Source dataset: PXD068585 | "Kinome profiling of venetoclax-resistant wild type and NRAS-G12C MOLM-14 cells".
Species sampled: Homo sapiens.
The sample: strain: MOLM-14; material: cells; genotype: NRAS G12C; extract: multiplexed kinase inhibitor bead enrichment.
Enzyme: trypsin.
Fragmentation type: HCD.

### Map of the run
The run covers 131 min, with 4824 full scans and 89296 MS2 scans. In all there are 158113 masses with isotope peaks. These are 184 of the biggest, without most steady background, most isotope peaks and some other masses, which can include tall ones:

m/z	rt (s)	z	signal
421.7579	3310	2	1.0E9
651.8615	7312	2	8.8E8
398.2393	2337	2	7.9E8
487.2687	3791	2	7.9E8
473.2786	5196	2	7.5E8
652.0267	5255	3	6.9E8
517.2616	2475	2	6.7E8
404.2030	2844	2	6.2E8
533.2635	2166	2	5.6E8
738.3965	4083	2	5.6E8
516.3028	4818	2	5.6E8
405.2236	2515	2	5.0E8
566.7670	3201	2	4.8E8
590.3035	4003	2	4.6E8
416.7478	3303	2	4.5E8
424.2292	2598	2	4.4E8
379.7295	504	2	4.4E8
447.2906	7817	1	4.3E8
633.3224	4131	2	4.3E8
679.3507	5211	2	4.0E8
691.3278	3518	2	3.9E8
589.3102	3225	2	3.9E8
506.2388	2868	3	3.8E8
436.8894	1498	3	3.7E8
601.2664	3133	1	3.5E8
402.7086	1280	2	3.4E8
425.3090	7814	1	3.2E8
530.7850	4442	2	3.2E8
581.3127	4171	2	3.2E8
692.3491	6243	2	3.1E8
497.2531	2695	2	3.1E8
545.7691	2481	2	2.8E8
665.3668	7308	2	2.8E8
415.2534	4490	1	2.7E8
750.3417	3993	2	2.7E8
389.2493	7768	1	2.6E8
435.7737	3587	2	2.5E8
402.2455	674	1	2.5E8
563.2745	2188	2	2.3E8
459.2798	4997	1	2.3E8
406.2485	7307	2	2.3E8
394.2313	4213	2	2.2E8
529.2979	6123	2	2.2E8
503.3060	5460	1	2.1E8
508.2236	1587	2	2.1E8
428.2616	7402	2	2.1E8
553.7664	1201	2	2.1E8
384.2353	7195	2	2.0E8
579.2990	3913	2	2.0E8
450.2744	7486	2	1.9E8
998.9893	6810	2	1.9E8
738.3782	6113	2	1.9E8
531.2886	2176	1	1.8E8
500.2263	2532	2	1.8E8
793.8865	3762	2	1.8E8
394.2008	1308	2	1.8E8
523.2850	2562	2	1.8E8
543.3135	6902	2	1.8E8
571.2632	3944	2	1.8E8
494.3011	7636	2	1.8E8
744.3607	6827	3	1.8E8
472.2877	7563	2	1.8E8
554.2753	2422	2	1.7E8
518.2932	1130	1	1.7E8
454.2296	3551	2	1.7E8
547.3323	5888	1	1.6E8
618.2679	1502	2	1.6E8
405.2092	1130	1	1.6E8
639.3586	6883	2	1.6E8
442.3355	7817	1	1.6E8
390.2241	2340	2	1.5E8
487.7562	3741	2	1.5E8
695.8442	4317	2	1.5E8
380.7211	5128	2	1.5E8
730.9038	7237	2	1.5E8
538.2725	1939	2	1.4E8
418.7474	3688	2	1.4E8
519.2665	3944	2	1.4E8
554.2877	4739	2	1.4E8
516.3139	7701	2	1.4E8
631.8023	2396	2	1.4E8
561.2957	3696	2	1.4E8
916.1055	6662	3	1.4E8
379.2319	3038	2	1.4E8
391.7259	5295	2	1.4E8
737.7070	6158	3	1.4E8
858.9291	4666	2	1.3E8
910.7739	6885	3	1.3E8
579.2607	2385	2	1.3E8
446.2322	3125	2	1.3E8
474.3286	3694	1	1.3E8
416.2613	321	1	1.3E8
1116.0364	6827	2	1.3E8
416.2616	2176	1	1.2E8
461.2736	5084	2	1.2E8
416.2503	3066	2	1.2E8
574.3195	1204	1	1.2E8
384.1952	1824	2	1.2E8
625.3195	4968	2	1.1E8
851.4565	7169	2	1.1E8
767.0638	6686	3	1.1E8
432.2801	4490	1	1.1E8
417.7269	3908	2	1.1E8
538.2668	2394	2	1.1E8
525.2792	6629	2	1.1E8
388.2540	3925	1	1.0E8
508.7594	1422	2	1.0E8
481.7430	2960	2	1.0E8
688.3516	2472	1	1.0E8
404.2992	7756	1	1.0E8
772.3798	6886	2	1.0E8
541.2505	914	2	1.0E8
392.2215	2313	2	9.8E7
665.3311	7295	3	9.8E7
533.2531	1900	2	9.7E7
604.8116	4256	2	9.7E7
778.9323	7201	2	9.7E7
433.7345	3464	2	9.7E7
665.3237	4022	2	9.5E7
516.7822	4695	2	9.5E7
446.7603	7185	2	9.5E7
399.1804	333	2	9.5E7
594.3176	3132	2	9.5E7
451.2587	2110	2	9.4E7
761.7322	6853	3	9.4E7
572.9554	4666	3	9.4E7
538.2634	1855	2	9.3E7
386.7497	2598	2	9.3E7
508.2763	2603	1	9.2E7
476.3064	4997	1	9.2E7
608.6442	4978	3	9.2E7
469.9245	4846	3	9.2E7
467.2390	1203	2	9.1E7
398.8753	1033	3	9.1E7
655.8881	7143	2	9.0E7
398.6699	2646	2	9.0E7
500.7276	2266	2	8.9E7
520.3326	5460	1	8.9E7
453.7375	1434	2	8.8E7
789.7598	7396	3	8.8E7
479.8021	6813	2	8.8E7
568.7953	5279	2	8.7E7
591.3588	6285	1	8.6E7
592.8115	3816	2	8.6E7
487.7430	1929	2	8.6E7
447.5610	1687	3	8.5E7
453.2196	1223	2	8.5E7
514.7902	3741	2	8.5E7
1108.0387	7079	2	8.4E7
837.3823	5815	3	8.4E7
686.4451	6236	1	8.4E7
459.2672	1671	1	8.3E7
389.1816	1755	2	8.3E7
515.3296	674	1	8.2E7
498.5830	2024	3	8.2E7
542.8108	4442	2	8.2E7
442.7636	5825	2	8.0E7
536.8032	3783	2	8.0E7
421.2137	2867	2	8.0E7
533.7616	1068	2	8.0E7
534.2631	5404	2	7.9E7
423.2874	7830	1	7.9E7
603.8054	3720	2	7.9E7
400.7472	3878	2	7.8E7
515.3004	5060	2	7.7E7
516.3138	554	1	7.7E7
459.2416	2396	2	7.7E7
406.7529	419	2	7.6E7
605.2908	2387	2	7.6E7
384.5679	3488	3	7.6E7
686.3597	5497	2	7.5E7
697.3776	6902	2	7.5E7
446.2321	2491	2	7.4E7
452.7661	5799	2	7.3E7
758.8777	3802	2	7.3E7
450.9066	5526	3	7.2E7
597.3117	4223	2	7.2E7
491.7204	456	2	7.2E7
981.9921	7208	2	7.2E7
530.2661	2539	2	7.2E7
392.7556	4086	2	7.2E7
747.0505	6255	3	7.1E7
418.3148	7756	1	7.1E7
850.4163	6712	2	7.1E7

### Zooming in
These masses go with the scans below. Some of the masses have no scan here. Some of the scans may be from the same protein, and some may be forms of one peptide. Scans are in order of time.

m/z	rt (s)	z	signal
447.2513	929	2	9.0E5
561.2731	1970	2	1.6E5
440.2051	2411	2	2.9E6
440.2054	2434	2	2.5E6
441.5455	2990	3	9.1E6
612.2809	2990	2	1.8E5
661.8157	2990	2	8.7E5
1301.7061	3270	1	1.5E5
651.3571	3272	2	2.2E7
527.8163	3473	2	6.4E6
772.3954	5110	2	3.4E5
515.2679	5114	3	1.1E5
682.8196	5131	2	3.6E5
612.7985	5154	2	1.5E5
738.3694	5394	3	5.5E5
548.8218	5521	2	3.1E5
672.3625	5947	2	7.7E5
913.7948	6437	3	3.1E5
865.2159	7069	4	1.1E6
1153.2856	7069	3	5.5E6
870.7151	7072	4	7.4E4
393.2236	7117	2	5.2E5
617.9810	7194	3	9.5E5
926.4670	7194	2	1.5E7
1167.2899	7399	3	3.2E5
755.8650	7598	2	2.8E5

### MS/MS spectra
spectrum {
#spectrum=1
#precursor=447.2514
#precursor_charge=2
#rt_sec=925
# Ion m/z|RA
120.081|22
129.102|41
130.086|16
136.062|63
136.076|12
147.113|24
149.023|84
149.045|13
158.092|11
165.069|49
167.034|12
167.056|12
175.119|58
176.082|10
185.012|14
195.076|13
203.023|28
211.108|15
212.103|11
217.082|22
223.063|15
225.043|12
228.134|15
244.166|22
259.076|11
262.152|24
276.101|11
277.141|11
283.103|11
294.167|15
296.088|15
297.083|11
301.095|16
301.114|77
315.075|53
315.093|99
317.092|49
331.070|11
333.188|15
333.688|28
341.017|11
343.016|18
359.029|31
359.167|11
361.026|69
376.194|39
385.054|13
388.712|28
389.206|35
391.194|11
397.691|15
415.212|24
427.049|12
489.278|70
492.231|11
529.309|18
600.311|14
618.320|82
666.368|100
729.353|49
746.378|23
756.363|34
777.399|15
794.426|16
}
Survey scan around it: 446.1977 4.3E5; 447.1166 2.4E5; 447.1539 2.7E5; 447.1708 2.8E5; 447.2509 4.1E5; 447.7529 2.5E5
Explained peaks:
529.31 → y_5
666.37 → y_6 +H
333.69 → y_6^2
794.43 → y_7 +Q
228.13 → b_2 +VQ
777.40 → y_7-NH3
388.71 → y_7-H2O^2
389.21 → y_7-NH3^2
211.11 → b_2-NH3
Peptide: VQHRPSGL - uncertain
Protein: Dual specificity mitogen-activated protein kinase kinase 2 (MAP2K2, P36507), if the peptide is right

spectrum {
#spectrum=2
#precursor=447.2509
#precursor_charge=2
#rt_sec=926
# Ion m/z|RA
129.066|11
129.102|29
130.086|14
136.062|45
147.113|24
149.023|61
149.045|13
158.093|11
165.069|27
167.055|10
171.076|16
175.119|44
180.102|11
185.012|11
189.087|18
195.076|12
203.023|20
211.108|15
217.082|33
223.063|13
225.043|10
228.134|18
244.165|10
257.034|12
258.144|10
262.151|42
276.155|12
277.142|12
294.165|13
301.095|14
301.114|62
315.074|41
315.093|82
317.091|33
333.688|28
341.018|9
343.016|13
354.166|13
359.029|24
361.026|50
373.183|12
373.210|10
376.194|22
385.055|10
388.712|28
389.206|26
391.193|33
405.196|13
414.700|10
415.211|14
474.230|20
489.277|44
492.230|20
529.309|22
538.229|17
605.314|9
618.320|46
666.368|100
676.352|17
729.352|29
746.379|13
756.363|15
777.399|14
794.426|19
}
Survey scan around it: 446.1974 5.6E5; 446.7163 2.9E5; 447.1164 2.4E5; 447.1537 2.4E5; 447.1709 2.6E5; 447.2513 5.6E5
Explained peaks:
276.16 → y_3 +SGL
373.21 → y_4 +P
529.31 → y_5 +R
666.37 → y_6 +H
333.69 → y_6^2
794.43 → y_7 +Q
228.13 → b_2 +VQ
258.14 → y_3-H2O
777.40 → y_7-NH3
388.71 → y_7-H2O^2
389.21 → y_7-NH3^2
211.11 → b_2-NH3
Peptide: VQHRPSGL - secure
Protein: Dual specificity mitogen-activated protein kinase kinase 2 (MAP2K2, P36507)

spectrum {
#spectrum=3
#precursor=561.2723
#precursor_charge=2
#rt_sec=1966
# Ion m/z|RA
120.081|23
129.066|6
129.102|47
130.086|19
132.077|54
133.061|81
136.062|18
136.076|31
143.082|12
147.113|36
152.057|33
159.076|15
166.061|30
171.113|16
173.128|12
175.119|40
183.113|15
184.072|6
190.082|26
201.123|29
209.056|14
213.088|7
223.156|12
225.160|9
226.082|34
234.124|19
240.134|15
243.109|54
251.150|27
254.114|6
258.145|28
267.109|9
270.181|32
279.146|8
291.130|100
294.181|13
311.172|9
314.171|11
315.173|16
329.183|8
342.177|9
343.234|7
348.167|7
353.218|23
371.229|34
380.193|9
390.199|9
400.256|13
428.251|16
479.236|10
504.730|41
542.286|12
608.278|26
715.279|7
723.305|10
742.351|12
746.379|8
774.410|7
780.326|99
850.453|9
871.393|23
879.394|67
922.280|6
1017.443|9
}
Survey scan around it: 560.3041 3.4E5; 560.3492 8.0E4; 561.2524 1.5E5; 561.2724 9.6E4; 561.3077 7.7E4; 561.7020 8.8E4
Explained peaks:
147.11 → y_1 +K
294.18 → y_2 +F
742.35 → y_6
871.39 → y_7 +E
504.73 → y_8^2 +H
251.15 → b_2 +IH
380.19 → b_3 +E
129.10 → y_1-H2O
130.09 → y_1-NH3
223.16 → a_2
120.08 → imm. F
136.08 → imm. Y
Peptide: IHENGYNFK - secure
Protein: Serine/threonine-protein kinase Nek6 (NEK6, Q9HC98) (or a close relative)

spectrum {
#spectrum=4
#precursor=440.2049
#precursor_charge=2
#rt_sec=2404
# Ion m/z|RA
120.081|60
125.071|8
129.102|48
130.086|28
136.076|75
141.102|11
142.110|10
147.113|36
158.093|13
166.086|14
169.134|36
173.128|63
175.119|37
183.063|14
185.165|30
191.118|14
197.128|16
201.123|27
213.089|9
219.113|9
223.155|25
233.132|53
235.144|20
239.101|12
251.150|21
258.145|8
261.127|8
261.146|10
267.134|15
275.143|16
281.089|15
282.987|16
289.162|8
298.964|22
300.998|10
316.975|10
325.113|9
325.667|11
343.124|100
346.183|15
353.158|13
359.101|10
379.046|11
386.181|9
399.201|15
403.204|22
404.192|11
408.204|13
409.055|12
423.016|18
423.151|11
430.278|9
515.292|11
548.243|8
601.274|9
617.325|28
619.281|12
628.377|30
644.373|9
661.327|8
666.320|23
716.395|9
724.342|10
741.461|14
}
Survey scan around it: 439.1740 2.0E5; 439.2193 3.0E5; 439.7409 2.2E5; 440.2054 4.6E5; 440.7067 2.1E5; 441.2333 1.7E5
Explained peaks:
166.09 → y_1 +F
267.13 → y_2 +T
404.19 → y_3 +H
619.28 → y_5 +TN
261.13 → b_2 +M(+15.99)L
386.18 → y_3-H2O
601.27 → y_5-H2O
197.13 → b_2-CH4SO
233.13 → a_2
408.20 → prec-CH4SO^2
120.08 → imm. F
Peptide: M(+15.99)LTNHTF - uncertain
Protein: Dual specificity mitogen-activated protein kinase kinase 2 (MAP2K2, P36507), if the peptide is right

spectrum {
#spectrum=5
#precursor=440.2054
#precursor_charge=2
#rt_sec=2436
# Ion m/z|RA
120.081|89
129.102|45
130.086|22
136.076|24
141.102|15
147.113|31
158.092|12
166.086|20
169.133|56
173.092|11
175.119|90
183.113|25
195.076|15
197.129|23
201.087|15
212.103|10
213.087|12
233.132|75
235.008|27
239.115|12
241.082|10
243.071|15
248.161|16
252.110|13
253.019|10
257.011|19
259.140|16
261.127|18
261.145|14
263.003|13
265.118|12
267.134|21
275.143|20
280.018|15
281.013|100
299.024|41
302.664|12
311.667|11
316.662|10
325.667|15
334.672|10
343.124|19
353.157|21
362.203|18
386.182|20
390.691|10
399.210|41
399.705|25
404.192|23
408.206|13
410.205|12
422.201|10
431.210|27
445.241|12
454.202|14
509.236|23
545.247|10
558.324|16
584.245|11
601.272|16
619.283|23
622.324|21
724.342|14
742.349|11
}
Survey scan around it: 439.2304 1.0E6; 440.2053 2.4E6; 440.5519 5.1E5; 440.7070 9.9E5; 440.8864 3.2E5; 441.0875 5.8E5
Explained peaks:
166.09 → y_1 +F
267.13 → y_2 +T
404.19 → y_3 +H
619.28 → y_5 +TN
261.13 → b_2 +M(+15.99)L
386.18 → y_3-H2O
601.27 → y_5-H2O
197.13 → b_2-CH4SO
233.13 → a_2
408.21 → prec-CH4SO^2
353.16 → int TNH
454.20 → int TNHT
120.08 → imm. F
Peptide: M(+15.99)LTNHTF - uncertain
Protein: Dual specificity mitogen-activated protein kinase kinase 2 (MAP2K2, P36507), if the peptide is right

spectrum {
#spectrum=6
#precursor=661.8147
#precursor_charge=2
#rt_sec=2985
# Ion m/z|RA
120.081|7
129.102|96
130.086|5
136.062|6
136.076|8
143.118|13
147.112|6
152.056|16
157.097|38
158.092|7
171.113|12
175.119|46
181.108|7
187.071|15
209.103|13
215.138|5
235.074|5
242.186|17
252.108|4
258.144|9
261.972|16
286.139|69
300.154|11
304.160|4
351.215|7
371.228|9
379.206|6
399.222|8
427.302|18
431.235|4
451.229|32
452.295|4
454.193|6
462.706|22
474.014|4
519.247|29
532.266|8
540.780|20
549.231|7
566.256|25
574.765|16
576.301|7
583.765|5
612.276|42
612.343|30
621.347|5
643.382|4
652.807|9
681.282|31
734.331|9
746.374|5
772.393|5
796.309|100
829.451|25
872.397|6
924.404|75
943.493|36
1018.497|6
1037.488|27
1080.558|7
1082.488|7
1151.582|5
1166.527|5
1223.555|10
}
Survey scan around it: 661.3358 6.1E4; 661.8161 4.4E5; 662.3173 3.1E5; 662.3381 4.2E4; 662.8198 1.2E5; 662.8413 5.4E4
Explained peaks:
175.12 → y_1 +R
304.16 → y_2 +E
451.23 → y_3 +F
566.26 → y_4 +D
681.28 → y_5 +D
796.31 → y_6 +D
924.40 → y_7 +K
462.71 → y_7^2
1037.49 → y_8 +L
519.25 → y_8^2
1166.53 → y_9 +E
583.77 → y_9^2
1223.56 → y_10 +G
612.28 → y_10^2
157.10 → b_2 +VG
286.14 → b_3 +E
399.22 → b_4 +L
872.40 → b_8
158.09 → y_1-NH3
549.23 → y_4-NH3
454.19 → y_7-NH3^2
129.10 → a_2
258.14 → a_3
371.23 → a_4
652.81 → prec-H2O^2
187.07 → int GE
242.19 → int LK
300.15 → int GEL
120.08 → imm. F
Peptide: VGELKDDDFER - secure
Protein: Dual specificity mitogen-activated protein kinase kinase 2 (MAP2K2, P36507)

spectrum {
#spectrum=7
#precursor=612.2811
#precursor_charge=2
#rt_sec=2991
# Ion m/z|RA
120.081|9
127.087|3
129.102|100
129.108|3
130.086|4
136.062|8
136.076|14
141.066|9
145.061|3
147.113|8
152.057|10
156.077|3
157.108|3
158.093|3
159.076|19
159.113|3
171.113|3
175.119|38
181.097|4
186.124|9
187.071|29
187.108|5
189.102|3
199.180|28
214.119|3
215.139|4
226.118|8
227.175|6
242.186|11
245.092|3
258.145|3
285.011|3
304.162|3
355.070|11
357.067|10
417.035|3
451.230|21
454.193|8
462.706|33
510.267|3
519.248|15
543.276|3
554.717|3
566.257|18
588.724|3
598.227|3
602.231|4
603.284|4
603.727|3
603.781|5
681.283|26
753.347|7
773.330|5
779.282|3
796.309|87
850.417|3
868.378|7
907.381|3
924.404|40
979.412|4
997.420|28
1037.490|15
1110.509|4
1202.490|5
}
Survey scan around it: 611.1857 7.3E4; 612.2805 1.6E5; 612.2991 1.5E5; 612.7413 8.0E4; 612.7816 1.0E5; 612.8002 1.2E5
Against scan 6, this peptide measures about 99.07 Da lighter. The two peak together, so the shorter may have broken off the longer in the ion source. Shared peaks include that scan's y_3, y_4, y_5, y_6, y_7, y_7^2, y_8 and y_8^2. Moved by the same mass: that scan's b_3 to 187.07 (b_2 here), b_8 to 773.33 (b_7 here).
Explained peaks:
175.12 → y_1 +R
304.16 → y_2 +E
451.23 → y_3 +F
566.26 → y_4 +D
681.28 → y_5 +D
796.31 → y_6 +D
924.40 → y_7 +K
462.71 → y_7^2
1037.49 → y_8 +L
519.25 → y_8^2
187.07 → b_2 +GE
543.28 → b_5 +LKD
773.33 → b_7 +DD
157.11 → y_1-H2O
158.09 → y_1-NH3
779.28 → y_6-NH3
907.38 → y_7-NH3
454.19 → y_7-NH3^2
159.08 → a_2
242.19 → int LK
120.08 → imm. F
Peptide: GELKDDDFER - secure
Protein: Dual specificity mitogen-activated protein kinase kinase 2 (MAP2K2, P36507)

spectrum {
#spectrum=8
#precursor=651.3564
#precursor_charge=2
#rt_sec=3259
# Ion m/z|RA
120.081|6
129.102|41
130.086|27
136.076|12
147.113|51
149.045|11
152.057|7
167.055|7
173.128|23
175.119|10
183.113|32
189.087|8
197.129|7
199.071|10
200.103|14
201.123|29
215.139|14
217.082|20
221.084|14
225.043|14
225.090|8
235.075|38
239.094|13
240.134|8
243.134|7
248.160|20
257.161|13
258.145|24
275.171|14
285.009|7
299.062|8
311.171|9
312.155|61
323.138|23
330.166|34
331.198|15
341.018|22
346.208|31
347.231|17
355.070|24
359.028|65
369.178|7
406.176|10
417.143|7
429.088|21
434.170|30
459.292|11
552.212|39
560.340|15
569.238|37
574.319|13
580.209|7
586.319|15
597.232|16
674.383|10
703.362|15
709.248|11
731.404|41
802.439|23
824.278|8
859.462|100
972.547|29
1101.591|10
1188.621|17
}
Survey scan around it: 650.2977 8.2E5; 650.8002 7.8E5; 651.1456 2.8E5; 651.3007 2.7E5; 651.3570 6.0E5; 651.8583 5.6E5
Explained peaks:
147.11 → y_1 +K
248.16 → y_2 +T
347.23 → y_3 +V
560.34 → y_6 +GGV
674.38 → y_7 +N
731.40 → y_8 +G
802.44 → y_9 +A
859.46 → y_10 +G
972.55 → y_11 +L
1101.59 → y_12 +E
1188.62 → y_13 +S
201.12 → b_2 +IS
330.17 → b_3 +E
129.10 → y_1-H2O
130.09 → y_1-NH3
183.11 → b_2-H2O
312.16 → b_3-H2O
173.13 → a_2
189.09 → int SE-CO
199.07 → int SE-H2O
215.14 → int EL-CO
217.08 → int SE
243.13 → int EL
Peptide: ISELGAGNGGVVTK - secure
Protein: Dual specificity mitogen-activated protein kinase kinase 2 (MAP2K2, P36507)

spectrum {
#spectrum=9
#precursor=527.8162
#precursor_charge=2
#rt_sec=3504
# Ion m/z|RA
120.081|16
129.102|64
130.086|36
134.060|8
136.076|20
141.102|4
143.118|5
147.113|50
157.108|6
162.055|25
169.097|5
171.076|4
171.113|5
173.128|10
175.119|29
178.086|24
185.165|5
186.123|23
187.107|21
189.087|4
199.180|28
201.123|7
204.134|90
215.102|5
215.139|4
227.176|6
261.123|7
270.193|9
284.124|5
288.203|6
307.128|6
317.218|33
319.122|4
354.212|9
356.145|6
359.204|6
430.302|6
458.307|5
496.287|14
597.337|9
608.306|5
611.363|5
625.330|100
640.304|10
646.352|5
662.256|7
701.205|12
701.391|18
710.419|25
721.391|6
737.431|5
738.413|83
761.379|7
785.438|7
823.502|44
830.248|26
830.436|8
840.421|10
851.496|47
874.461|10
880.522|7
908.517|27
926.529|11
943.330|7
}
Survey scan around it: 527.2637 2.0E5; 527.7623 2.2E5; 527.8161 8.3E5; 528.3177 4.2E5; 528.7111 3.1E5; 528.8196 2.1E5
Explained peaks:
147.11 → y_1 +K
204.13 → y_2 +G
317.22 → y_3 +L
430.30 → y_4 +I
785.44 → y_7 +PEE
270.19 → b_2 +RI
496.29 → b_4 +PE
625.33 → b_5 +E
738.41 → b_6 +I
851.50 → b_7 +L
908.52 → b_8 +G
129.10 → y_1-H2O
130.09 → y_1-NH3
186.12 → y_2-H2O
187.11 → y_2-NH3
608.31 → b_5-NH3
721.39 → b_6-NH3
597.34 → a_5
710.42 → a_6
823.50 → a_7
880.52 → a_8
143.12 → int LG-CO
171.11 → int LG
199.18 → int IL-CO
227.18 → int IL
356.15 → int PEE
Peptide: RIPEEILGK - secure
Protein: Dual specificity mitogen-activated protein kinase kinase 2 (MAP2K2, P36507)

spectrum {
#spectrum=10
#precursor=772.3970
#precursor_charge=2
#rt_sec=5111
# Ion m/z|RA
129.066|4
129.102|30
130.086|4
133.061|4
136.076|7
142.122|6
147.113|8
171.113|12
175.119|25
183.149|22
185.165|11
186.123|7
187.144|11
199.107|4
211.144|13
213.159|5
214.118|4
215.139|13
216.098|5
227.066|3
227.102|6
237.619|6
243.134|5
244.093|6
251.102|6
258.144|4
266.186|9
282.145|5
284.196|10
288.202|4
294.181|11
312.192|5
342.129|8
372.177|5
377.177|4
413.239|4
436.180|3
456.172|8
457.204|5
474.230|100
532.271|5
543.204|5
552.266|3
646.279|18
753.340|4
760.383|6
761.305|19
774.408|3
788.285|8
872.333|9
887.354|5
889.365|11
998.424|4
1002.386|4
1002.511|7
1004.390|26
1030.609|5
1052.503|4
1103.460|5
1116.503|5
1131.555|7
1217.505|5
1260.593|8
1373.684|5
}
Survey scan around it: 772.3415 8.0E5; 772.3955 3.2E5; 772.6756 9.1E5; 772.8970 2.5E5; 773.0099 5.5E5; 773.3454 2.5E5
Explained peaks:
147.11 → y_1 +K
532.27 → y_4 +EQQ
760.38 → y_6 +LD
1002.51 → y_8 +LE
1131.56 → y_9 +E
1260.59 → y_10 +E
1373.68 → y_11 +L
171.11 → b_1 +(+42.01)-K
284.20 → b_2 +L
413.24 → b_3 +E
129.10 → y_1-H2O
130.09 → y_1-NH3
258.14 → y_2-NH3
266.19 → b_2-H2O
Peptide: (+42.01)-KLEELELDEQQK - probable
Protein: Dual specificity mitogen-activated protein kinase kinase 2 (MAP2K2, P36507)

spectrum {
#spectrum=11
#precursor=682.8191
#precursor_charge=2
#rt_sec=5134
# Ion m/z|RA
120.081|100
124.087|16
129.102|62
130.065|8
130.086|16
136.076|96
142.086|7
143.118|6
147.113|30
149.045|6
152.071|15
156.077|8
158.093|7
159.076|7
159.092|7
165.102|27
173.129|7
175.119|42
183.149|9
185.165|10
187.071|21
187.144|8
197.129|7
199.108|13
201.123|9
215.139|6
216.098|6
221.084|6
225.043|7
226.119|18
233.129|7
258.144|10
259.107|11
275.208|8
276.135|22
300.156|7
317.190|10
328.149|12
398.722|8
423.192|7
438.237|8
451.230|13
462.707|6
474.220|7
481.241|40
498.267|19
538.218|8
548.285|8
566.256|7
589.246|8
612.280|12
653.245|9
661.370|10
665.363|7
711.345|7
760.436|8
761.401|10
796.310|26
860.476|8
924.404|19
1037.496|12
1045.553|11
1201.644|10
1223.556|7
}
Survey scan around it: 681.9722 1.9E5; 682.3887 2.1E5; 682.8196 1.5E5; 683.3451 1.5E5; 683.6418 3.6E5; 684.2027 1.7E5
Against scan 6, this peptide measures about 42.01 Da heavier. Recurring here: that scan's y_3, y_4, y_6, y_7, y_7^2, y_8, y_10 and y_10^2. Moved by the same mass: scan 6's b_2 to 199.11, b_3 to 328.15.
Explained peaks:
175.12 → y_1 +R
451.23 → y_3 +FE
566.26 → y_4 +D
796.31 → y_6 +DD
924.40 → y_7 +K
462.71 → y_7^2
1037.50 → y_8 +L
1223.56 → y_10 +GE
612.28 → y_10^2
142.09 → b_1 +(+42.01)-V
199.11 → b_2 +G
328.15 → b_3 +E
158.09 → y_1-NH3
300.16 → a_3
120.08 → imm. F
Peptide: (+42.01)-VGELKDDDFER - probable
Protein: Dual specificity mitogen-activated protein kinase kinase 2 (MAP2K2, P36507)

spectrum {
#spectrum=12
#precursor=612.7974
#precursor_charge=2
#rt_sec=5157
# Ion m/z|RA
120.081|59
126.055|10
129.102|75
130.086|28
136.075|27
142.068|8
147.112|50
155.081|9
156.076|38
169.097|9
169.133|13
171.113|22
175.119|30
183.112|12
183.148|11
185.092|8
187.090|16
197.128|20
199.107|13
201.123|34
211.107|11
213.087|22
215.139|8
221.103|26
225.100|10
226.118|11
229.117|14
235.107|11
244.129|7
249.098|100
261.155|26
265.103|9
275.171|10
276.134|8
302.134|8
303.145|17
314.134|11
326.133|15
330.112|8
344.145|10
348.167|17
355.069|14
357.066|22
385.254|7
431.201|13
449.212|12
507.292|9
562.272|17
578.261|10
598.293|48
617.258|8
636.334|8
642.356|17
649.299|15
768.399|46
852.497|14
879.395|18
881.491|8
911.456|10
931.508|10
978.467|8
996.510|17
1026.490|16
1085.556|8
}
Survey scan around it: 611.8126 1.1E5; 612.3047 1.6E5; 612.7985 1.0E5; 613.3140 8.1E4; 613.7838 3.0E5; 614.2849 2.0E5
Explained peaks:
147.11 → y_1 +K
261.16 → y_2 +N
507.29 → y_4 +FV
636.33 → y_5 +E
911.46 → y_7 +FQ
1026.49 → y_8 +D
562.27 → y_9^2 +P
199.11 → b_2 +TP
314.13 → b_3 +D
129.10 → y_1-H2O
130.09 → y_1-NH3
244.13 → y_2-NH3
171.11 → a_2
617.26 → int PDFQE
120.08 → imm. F
Peptide: TPDFQEFVNK - secure
Protein: Dual specificity mitogen-activated protein kinase kinase 2 (MAP2K2, P36507)

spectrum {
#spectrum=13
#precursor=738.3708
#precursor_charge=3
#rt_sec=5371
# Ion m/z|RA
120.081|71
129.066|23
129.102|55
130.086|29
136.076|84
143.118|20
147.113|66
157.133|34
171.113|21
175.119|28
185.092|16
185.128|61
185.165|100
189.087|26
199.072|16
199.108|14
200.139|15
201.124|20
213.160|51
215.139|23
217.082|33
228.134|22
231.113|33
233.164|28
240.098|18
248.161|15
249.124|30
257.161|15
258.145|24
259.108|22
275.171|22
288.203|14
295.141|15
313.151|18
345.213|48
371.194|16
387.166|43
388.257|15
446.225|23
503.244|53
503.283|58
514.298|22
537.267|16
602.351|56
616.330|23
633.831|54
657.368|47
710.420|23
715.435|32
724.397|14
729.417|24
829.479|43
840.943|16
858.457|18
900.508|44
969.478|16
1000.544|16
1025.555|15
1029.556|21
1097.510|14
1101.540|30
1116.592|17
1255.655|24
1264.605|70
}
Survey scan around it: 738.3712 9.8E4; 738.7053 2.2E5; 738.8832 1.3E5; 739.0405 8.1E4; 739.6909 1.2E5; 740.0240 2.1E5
Explained peaks:
147.11 → y_1 +K
275.17 → y_2 +Q
388.26 → y_3 +L
503.28 → y_4 +D
602.35 → y_5 +V
715.44 → y_6 +L
829.48 → y_7 +N
900.51 → y_8 +A
1029.56 → y_9 +E
1116.59 → y_10 +S
185.13 → b_2 +IA
371.19 → b_4 +EG
1097.51 → b_12
129.10 → y_1-H2O
130.09 → y_1-NH3
257.16 → y_2-H2O
258.15 → y_2-NH3
537.27 → b_6-H2O
157.13 → a_2
Peptide: IAEGPSPTSEGASEANLVDLQK - secure
Protein: Dual specificity mitogen-activated protein kinase kinase 2 (MAP2K2, P36507)

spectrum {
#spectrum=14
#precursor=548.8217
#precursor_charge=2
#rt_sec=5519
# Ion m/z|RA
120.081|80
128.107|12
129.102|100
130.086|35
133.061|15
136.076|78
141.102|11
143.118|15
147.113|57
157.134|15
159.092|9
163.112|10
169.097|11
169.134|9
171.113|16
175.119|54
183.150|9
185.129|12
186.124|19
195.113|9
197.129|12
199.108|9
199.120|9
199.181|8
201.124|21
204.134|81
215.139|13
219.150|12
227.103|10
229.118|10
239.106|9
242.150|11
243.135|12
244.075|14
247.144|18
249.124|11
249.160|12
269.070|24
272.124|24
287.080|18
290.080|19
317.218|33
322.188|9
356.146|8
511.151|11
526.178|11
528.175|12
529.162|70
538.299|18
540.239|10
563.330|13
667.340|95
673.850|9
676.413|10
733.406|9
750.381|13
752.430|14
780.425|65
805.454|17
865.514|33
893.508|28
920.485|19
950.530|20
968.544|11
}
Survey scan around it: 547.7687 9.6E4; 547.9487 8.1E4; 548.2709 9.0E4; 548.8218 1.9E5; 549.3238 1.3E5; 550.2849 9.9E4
Relative to scan 9, the neutral mass is about 42.01 Da heavier. Shared peaks include scan 9's y_1, y_2 and y_3. Shifted by that mass: scan 9's b_4 to 538.30, b_5 to 667.34, b_6 to 780.43, b_7 to 893.51, b_8 to 950.53.
Explained peaks:
147.11 → y_1 +K
204.13 → y_2 +G
317.22 → y_3 +L
199.12 → b_1 +(+42.01)-R
538.30 → b_4 +IPE
667.34 → b_5 +E
780.43 → b_6 +I
893.51 → b_7 +L
950.53 → b_8 +G
129.10 → y_1-H2O
130.09 → y_1-NH3
186.12 → y_2-H2O
752.43 → a_6
865.51 → a_7
356.15 → int PEE
Peptide: (+42.01)-RIPEEILGK - favoured
Protein: Dual specificity mitogen-activated protein kinase kinase 2 (MAP2K2, P36507), if the peptide is right

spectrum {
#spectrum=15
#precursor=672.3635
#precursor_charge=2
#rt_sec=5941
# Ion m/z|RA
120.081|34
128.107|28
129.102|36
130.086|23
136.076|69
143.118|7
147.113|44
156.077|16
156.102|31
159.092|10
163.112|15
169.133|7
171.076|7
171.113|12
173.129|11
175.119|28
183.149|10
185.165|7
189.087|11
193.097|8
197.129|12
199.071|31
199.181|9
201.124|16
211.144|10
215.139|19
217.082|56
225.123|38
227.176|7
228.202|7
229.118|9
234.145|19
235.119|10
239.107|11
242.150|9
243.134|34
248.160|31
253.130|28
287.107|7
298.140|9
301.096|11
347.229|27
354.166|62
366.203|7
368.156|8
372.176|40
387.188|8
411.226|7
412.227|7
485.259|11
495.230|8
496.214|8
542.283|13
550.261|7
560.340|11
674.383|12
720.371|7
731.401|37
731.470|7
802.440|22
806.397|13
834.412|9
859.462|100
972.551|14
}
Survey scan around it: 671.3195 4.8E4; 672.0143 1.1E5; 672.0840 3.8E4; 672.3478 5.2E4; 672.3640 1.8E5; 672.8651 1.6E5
Compared with scan 8, this peptide measures about 42.01 Da heavier. Shared peaks include scan 8's y_2, y_3, y_6, y_7, y_8, y_9, y_10 and y_11. Shifted by that mass: that scan's b_2 to 243.13, b_3 to 372.18.
Explained peaks:
147.11 → y_1 +K
248.16 → y_2 +T
347.23 → y_3 +V
560.34 → y_6 +GGV
674.38 → y_7 +N
731.40 → y_8 +G
366.20 → y_8^2
802.44 → y_9 +A
859.46 → y_10 +G
972.55 → y_11 +L
156.10 → b_1 +(+42.01)-I
243.13 → b_2 +S
372.18 → b_3 +E
485.26 → b_4 +L
542.28 → b_5 +G
129.10 → y_1-H2O
130.09 → y_1-NH3
225.12 → b_2-H2O
354.17 → b_3-H2O
128.11 → a_1
215.14 → a_2
143.12 → int LG-CO
171.11 → int LG
173.13 → int VT-CO
189.09 → int SE-CO
199.07 → int SE-H2O
201.12 → int VT
217.08 → int SE
242.15 → int LGA
387.19 → int SELG
Peptide: (+42.01)-ISELGAGNGGVVTK - probable
Protein: Dual specificity mitogen-activated protein kinase kinase 2 (MAP2K2, P36507)

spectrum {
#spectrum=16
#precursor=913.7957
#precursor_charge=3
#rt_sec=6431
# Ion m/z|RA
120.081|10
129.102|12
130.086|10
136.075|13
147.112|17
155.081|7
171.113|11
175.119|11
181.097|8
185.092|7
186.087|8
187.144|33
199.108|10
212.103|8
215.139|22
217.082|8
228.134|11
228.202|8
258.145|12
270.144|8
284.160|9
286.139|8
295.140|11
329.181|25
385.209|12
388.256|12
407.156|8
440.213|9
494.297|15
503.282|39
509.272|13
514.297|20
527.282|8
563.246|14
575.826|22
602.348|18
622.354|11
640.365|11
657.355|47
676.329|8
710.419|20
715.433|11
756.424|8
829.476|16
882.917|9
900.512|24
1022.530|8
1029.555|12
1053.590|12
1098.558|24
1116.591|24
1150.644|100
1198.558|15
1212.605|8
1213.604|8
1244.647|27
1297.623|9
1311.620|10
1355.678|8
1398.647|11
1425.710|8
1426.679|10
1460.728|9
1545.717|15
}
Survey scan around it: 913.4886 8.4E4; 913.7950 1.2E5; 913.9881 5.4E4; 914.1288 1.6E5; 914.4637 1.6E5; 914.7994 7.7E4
Compared with scan 13, this peptide measures about 526.27 Da heavier. Recurring here: that scan's y_3, y_4, y_5, y_6, y_7, y_8, y_9 and y_10.
Explained peaks:
147.11 → y_1 +K
388.26 → y_3 +LQ
503.28 → y_4 +D
602.35 → y_5 +V
715.43 → y_6 +L
829.48 → y_7 +N
900.51 → y_8 +A
1029.56 → y_9 +E
1116.59 → y_10 +S
1244.65 → y_12 +GA
1460.73 → y_14 +SE
215.14 → b_2 +TI
329.18 → b_3 +N
527.28 → b_5 +PT
640.37 → b_6 +I
129.10 → y_1-H2O
130.09 → y_1-NH3
258.15 → y_2-NH3
1355.68 → y_13-H2O
509.27 → b_5-H2O
622.35 → b_6-H2O
187.14 → a_2
155.08 → int GP
171.11 → int PT-CO
181.10 → int PT-H2O
185.09 → int PS
186.09 → int AN
199.11 → int PT
212.10 → int NP
217.08 → int SE
228.13 → int IN
286.14 → int SPT
Peptide: TINPTIAEGPSPTSEGASEANLVDLQK - secure
Protein: Dual specificity mitogen-activated protein kinase kinase 2 (MAP2K2, P36507)

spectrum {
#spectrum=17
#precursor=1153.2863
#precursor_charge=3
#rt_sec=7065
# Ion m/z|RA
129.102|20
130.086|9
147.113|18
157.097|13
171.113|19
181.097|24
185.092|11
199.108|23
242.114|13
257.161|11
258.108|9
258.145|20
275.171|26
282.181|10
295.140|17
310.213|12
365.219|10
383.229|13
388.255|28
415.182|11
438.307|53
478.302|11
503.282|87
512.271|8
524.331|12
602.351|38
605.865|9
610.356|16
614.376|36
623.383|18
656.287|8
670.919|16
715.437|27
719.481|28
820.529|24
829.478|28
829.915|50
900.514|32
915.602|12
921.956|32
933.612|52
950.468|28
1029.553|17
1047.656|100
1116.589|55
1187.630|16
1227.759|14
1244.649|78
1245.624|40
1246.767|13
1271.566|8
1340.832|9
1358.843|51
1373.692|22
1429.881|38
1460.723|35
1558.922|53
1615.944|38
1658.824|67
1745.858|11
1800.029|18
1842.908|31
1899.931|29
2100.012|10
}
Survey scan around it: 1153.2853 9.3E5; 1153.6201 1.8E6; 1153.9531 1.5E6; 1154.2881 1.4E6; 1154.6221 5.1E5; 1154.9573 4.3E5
Against scan 16, the neutral mass is about 718.47 Da heavier. The peaks in common include scan 16's y_5, y_6, y_7, y_8, y_9, y_10, y_12 and y_14. Moved by the same mass: scan 16's b_2 to 933.61 (b_9 here), b_3 to 1047.66 (b_10 here), b_6 to 1358.84 (b_13 here).
Explained peaks:
147.11 → y_1 +K
275.17 → y_2 +Q
388.26 → y_3 +L
503.28 → y_4 +D
602.35 → y_5 +V
715.44 → y_6 +L
829.48 → y_7 +N
900.51 → y_8 +A
1029.55 → y_9 +E
1116.59 → y_10 +S
1187.63 → y_11 +A
1244.65 → y_12 +G
1373.69 → y_13 +E
1460.72 → y_14 +S
1658.82 → y_16 +PT
829.92 → y_16^2
1745.86 → y_17 +S
1842.91 → y_18 +P
921.96 → y_18^2
1899.93 → y_19 +G
950.47 → y_19^2
2100.01 → y_21 +AE
438.31 → b_4
719.48 → b_7 +PAL
820.53 → b_8 +T
933.61 → b_9 +I
1047.66 → b_10 +N
524.33 → b_10^2
623.38 → b_12^2 +PT
1358.84 → b_13 +I
1429.88 → b_14 +A
1558.92 → b_15 +E
1615.94 → b_16 +G
1800.03 → b_18 +PS
129.10 → y_1-H2O
130.09 → y_1-NH3
257.16 → y_2-H2O
258.15 → y_2-NH3
915.60 → b_9-H2O
614.38 → b_12-H2O^2
1340.83 → b_13-H2O
670.92 → b_13-H2O^2
157.10 → int PS-CO
171.11 → int PT-CO
181.10 → int PT-H2O
185.09 → int PS
199.11 → int PT
242.11 → int GPS
258.11 → int AEG
282.18 → int LPA
310.21 → int PVL
383.23 → int PALT
415.18 → int PTSE
478.30 → int PVLPA
512.27 → int PTIAE
610.36 → int PALTIN
Peptide: KPVLPALTINPTIAEGPSPTSEGASEANLVDLQK - secure
Protein: Dual specificity mitogen-activated protein kinase kinase 2 (MAP2K2, P36507)

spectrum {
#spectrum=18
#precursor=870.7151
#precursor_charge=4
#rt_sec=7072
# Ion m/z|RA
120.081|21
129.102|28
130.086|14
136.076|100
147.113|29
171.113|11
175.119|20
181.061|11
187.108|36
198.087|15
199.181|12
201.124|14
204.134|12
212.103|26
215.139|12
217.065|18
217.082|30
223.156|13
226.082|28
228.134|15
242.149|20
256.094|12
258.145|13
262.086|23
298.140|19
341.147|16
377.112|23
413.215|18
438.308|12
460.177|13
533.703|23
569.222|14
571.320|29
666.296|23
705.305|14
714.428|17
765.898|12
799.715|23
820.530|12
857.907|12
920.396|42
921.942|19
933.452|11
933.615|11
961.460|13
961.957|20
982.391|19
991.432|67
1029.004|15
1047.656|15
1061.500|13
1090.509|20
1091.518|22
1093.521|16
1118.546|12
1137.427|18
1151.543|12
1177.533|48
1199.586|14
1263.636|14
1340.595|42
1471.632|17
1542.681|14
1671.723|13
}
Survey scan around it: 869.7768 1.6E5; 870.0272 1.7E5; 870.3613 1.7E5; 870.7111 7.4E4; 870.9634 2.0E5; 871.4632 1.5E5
Explained peaks:
147.11 → y_1 +K
961.46 → y_19^2
1061.50 → y_21^2 +AE
438.31 → b_4
820.53 → b_8
933.62 → b_9 +I
1047.66 → b_10 +N
129.10 → y_1-H2O
130.09 → y_1-NH3
258.15 → y_2-NH3
961.96 → y_19^2 iso1
Peptide: KPVLPALTINPTIAEGPSPTSEGASEANLVDLQK plus a sodium ion in place of a proton (+21.982 Da), site not determined - uncertain
Protein: Dual specificity mitogen-activated protein kinase kinase 2 (MAP2K2, P36507), if the peptide is right

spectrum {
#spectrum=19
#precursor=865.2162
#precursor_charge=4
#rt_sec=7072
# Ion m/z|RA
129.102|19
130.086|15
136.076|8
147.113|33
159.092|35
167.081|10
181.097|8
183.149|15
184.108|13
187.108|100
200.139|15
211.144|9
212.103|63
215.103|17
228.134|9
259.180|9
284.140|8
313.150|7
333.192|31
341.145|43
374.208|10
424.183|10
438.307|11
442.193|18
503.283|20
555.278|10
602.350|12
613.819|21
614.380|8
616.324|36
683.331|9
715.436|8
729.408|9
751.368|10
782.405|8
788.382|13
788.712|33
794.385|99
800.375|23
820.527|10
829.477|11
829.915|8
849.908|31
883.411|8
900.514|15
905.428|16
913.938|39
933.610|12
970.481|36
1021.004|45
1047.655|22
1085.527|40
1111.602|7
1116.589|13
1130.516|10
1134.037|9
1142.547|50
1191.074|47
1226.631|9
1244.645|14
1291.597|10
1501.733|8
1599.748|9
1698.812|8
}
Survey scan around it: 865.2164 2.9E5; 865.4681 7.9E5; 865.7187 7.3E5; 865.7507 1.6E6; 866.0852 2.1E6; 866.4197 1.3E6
The same neutral mass as scan 17, at another charge and at about the same time. Recurring here: scan 17's y_4, y_5, y_6, y_7, y_8, y_10, y_12 and y_16^2.
Explained peaks:
147.11 → y_1 +K
503.28 → y_4 +DLQ
602.35 → y_5 +V
715.44 → y_6 +L
829.48 → y_7 +N
900.51 → y_8 +A
1116.59 → y_10 +SE
1244.65 → y_12 +GA
829.92 → y_16^2
438.31 → b_4
820.53 → b_8
933.61 → b_9 +I
1047.66 → b_10 +N
129.10 → y_1-H2O
130.09 → y_1-NH3
1226.63 → y_12-H2O
613.82 → y_12-H2O^2
211.14 → b_4-NH3^2
259.18 → b_5-H2O^2
614.38 → b_12-H2O^2
Peptide: KPVLPALTINPTIAEGPSPTSEGASEANLVDLQK - probable
Protein: Dual specificity mitogen-activated protein kinase kinase 2 (MAP2K2, P36507)

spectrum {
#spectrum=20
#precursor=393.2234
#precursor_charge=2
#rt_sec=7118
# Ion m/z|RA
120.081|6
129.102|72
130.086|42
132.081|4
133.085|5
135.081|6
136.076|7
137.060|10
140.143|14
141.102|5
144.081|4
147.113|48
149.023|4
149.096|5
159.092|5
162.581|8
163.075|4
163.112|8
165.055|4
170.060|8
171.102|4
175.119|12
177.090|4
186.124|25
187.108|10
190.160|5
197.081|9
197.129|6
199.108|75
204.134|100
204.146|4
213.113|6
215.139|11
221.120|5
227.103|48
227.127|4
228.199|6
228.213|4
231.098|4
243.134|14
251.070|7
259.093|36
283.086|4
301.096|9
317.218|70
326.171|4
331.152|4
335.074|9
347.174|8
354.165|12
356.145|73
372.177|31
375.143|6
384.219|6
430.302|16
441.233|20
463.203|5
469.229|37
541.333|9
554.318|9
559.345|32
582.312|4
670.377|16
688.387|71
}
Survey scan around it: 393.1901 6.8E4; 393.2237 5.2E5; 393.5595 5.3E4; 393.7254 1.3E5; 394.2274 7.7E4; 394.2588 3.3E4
Compared with scan 9, the neutral mass is about 269.19 Da lighter. The peaks in common include scan 9's y_1, y_2, y_3 and y_4. Shifted by that mass: that scan's b_4 to 227.10 (b_2 here), b_5 to 356.15 (b_3 here), b_6 to 469.23 (b_4 here), b_7 to 582.31 (b_5 here).
Explained peaks:
147.11 → y_1 +K
204.13 → y_2 +G
317.22 → y_3 +L
430.30 → y_4 +I
559.35 → y_5 +E
688.39 → y_6 +E
227.10 → b_2 +PE
356.15 → b_3 +E
469.23 → b_4 +I
582.31 → b_5 +L
129.10 → y_1-H2O
130.09 → y_1-NH3
186.12 → y_2-H2O
187.11 → y_2-NH3
541.33 → y_5-H2O
670.38 → y_6-H2O
199.11 → a_2
441.23 → a_4
554.32 → a_5
384.22 → prec-H2O^2
215.14 → int EI-CO
231.10 → int EE-CO
243.13 → int EI
259.09 → int EE
354.17 → int EEI-H2O
372.18 → int EEI
Peptide: PEEILGK - secure
Protein: Dual specificity mitogen-activated protein kinase kinase 2 (MAP2K2, P36507) (or a close relative)

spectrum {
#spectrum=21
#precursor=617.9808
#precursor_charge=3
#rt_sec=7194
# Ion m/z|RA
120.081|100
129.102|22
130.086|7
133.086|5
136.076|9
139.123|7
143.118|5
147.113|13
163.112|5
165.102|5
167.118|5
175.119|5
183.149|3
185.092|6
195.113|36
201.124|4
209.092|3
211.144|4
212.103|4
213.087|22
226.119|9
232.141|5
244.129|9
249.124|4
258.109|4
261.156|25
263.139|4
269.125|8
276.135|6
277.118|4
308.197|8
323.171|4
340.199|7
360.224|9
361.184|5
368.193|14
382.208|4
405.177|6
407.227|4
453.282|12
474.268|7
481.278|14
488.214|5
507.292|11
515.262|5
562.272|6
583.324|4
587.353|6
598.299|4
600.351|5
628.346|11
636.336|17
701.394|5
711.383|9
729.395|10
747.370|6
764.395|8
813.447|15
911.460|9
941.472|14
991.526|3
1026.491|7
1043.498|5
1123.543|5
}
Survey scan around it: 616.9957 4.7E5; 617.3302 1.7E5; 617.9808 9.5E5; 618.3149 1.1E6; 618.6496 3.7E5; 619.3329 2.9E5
Compared with scan 12, the neutral mass is about 627.34 Da heavier. Recurring here: scan 12's y_1, y_2, y_4, y_5, y_7, y_8 and y_9^2. Moved by the same mass: scan 12's b_3 to 941.47 (b_9 here).
Explained peaks:
147.11 → y_1 +K
261.16 → y_2 +N
360.22 → y_3 +V
507.29 → y_4 +F
636.34 → y_5 +E
764.40 → y_6 +Q
911.46 → y_7 +F
1026.49 → y_8 +D
1123.54 → y_9 +P
562.27 → y_9^2
211.14 → b_2 +LP
382.21 → b_4 +NG
481.28 → b_5 +V
628.35 → b_6 +F
729.40 → b_7 +T
941.47 → b_9 +PD
129.10 → y_1-H2O
130.09 → y_1-NH3
244.13 → y_2-NH3
747.37 → y_6-NH3
711.38 → b_7-H2O
183.15 → a_2
453.28 → a_5
600.35 → a_6
701.39 → a_7
185.09 → int PD-CO
212.10 → int PN
213.09 → int PD
249.12 → int FT
258.11 → int QE
269.13 → int PNG
276.14 → int FQ
277.12 → int EF
361.18 → int FVN
368.19 → int PNGV
405.18 → int FQE
488.21 → int PDFQ
515.26 → int PNGVF
120.08 → imm. F
Peptide: LPNGVFTPDFQEFVNK - secure
Protein: Dual specificity mitogen-activated protein kinase kinase 2 (MAP2K2, P36507)

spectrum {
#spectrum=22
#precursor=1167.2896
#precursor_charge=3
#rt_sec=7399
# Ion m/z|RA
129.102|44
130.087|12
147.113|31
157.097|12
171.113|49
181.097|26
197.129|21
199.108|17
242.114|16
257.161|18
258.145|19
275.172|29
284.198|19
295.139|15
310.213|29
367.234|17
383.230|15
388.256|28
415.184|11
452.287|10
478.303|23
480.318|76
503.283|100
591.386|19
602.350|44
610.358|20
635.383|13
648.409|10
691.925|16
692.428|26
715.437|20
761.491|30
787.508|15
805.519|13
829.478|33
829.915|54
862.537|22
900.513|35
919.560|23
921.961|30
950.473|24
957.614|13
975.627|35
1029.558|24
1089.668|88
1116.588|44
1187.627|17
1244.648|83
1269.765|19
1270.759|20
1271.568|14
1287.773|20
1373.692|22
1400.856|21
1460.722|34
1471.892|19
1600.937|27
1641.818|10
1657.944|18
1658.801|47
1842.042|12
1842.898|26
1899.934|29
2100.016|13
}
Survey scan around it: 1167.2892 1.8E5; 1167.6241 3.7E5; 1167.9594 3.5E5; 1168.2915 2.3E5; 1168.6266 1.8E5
Relative to scan 17, the neutral mass is about 42.01 Da heavier. Shared peaks include that scan's y_13, y_14, y_16^2, y_18, y_18^2, y_19, y_19^2 and y_21. Shifted by that mass: scan 17's b_4 to 480.32, b_7 to 761.49, b_8 to 862.54, b_9 to 975.63, b_10 to 1089.67.
Explained peaks:
147.11 → y_1 +K
275.17 → y_2 +Q
388.26 → y_3 +L
503.28 → y_4 +D
602.35 → y_5 +V
715.44 → y_6 +L
829.48 → y_7 +N
900.51 → y_8 +A
1029.56 → y_9 +E
1116.59 → y_10 +S
1187.63 → y_11 +A
1244.65 → y_12 +G
1373.69 → y_13 +E
1460.72 → y_14 +S
829.92 → y_16^2 +PT
1842.90 → y_18 +PS
921.96 → y_18^2
1899.93 → y_19 +G
950.47 → y_19^2
2100.02 → y_21 +AE
171.11 → b_1 +(+42.01)-K
367.23 → b_3 +PV
480.32 → b_4 +L
648.41 → b_6 +PA
761.49 → b_7 +L
862.54 → b_8 +T
975.63 → b_9 +I
1089.67 → b_10 +N
1287.77 → b_12 +PT
1400.86 → b_13 +I
1471.89 → b_14 +A
1600.94 → b_15 +E
1657.94 → b_16 +G
1842.04 → b_18 +PS
129.10 → y_1-H2O
130.09 → y_1-NH3
257.16 → y_2-H2O
258.15 → y_2-NH3
957.61 → b_9-H2O
1269.77 → b_12-H2O
635.38 → b_12-H2O^2
691.93 → b_13-H2O^2
181.10 → int PT-H2O
197.13 → int PV
199.11 → int PT
242.11 → int GPS
310.21 → int PVL
383.23 → int PALT
415.18 → int PTSE
478.30 → int PVLPA
591.39 → int PVLPAL
610.36 → int PALTIN
692.43 → b_13-H2O^2 iso1
1270.76 → b_12-H2O iso1
Peptide: (+42.01)-KPVLPALTINPTIAEGPSPTSEGASEANLVDLQK - probable
Protein: Dual specificity mitogen-activated protein kinase kinase 2 (MAP2K2, P36507)

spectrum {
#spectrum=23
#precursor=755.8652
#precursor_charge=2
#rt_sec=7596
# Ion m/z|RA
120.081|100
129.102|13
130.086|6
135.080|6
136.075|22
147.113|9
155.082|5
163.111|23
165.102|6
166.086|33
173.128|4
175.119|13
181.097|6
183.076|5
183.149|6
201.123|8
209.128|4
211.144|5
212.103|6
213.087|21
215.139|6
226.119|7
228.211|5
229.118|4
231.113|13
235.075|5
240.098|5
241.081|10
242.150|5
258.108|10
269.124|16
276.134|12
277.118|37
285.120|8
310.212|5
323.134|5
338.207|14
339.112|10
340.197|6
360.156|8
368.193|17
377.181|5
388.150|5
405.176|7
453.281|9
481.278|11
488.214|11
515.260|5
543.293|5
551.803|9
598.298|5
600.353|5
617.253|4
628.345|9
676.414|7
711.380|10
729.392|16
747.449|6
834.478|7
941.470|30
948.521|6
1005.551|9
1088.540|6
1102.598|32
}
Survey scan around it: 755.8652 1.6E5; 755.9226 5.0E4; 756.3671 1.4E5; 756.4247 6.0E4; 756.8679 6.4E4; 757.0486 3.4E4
Relative to scan 21, the neutral mass is about 341.20 Da lighter. Recurring here: scan 21's b_2, b_5, b_6, b_7 and b_9. Shifted by that mass: that scan's y_4 to 166.09 (y_1 here).
Explained peaks:
166.09 → y_1 +F
211.14 → b_2 +LP
481.28 → b_5 +NGV
628.35 → b_6 +F
729.39 → b_7 +T
941.47 → b_9 +PD
1088.54 → b_10 +F
277.12 → y_2-H2O
405.18 → y_3-H2O
711.38 → b_7-H2O
183.15 → a_2
453.28 → a_5
600.35 → a_6
269.12 → int PNG
360.16 → int PDF
368.19 → int PNGV
488.21 → int PDFQ
515.26 → int PNGVF
617.25 → int PDFQE
120.08 → imm. F
Peptide: LPNGVFTPDFQEF - secure
Protein: Dual specificity mitogen-activated protein kinase kinase 2 (MAP2K2, P36507)

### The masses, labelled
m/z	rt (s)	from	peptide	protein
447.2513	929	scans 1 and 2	VQHRPSGL	MAP2K2
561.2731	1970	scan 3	IHENGYNFK	NEK6 (or a close relative)
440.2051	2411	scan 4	M(+15.99)LTNHTF (uncertain)	MAP2K2, if the peptide is right
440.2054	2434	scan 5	M(+15.99)LTNHTF (only a guess)	MAP2K2, if the peptide is right
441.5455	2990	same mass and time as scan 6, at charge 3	VGELKDDDFER	MAP2K2
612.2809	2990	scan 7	GELKDDDFER	MAP2K2
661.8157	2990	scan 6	VGELKDDDFER	MAP2K2
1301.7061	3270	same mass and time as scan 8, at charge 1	ISELGAGNGGVVTK	MAP2K2
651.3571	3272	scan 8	ISELGAGNGGVVTK	MAP2K2
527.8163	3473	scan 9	RIPEEILGK	MAP2K2
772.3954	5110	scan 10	(+42.01)-KLEELELDEQQK	MAP2K2
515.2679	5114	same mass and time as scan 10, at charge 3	(+42.01)-KLEELELDEQQK	MAP2K2
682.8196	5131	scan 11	(+42.01)-VGELKDDDFER	MAP2K2
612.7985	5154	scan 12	TPDFQEFVNK	MAP2K2
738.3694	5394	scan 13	IAEGPSPTSEGASEANLVDLQK	MAP2K2
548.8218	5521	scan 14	(+42.01)-RIPEEILGK (uncertain)	MAP2K2, if the peptide is right
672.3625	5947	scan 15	(+42.01)-ISELGAGNGGVVTK	MAP2K2
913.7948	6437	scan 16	TINPTIAEGPSPTSEGASEANLVDLQK	MAP2K2
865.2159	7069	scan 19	KPVLPALTINPTIAEGPSPTSEGASEANLVDLQK	MAP2K2
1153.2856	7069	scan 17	KPVLPALTINPTIAEGPSPTSEGASEANLVDLQK	MAP2K2
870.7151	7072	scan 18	KPVLPALTINPTIAEGPSPTSEGASEANLVDLQK and a sodium ion in place of a proton (+21.982 Da), position not fixed by the fragments (only a guess)	MAP2K2, if the peptide is right
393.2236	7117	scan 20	PEEILGK	MAP2K2 (or a close relative)
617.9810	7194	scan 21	LPNGVFTPDFQEFVNK	MAP2K2
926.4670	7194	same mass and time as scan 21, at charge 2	LPNGVFTPDFQEFVNK	MAP2K2
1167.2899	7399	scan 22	(+42.01)-KPVLPALTINPTIAEGPSPTSEGASEANLVDLQK	MAP2K2
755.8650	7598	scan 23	LPNGVFTPDFQEF	MAP2K2

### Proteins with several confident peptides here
- Scans 2, 6, 7, 8, 9, 10, 11, 12, 13, 15, 16, 17, 19, 20, 21, 22 and 23: 13 peptides of Dual specificity mitogen-activated protein kinase kinase 2 (MAP2K2, P36507). These scans cover residues 6-51, 64-96, 164-172 and 333-348 of its 400 residues. 1 of the peptides could also come from a close relative. Scans 1, 4, 5, 14 and 18 may belong here too.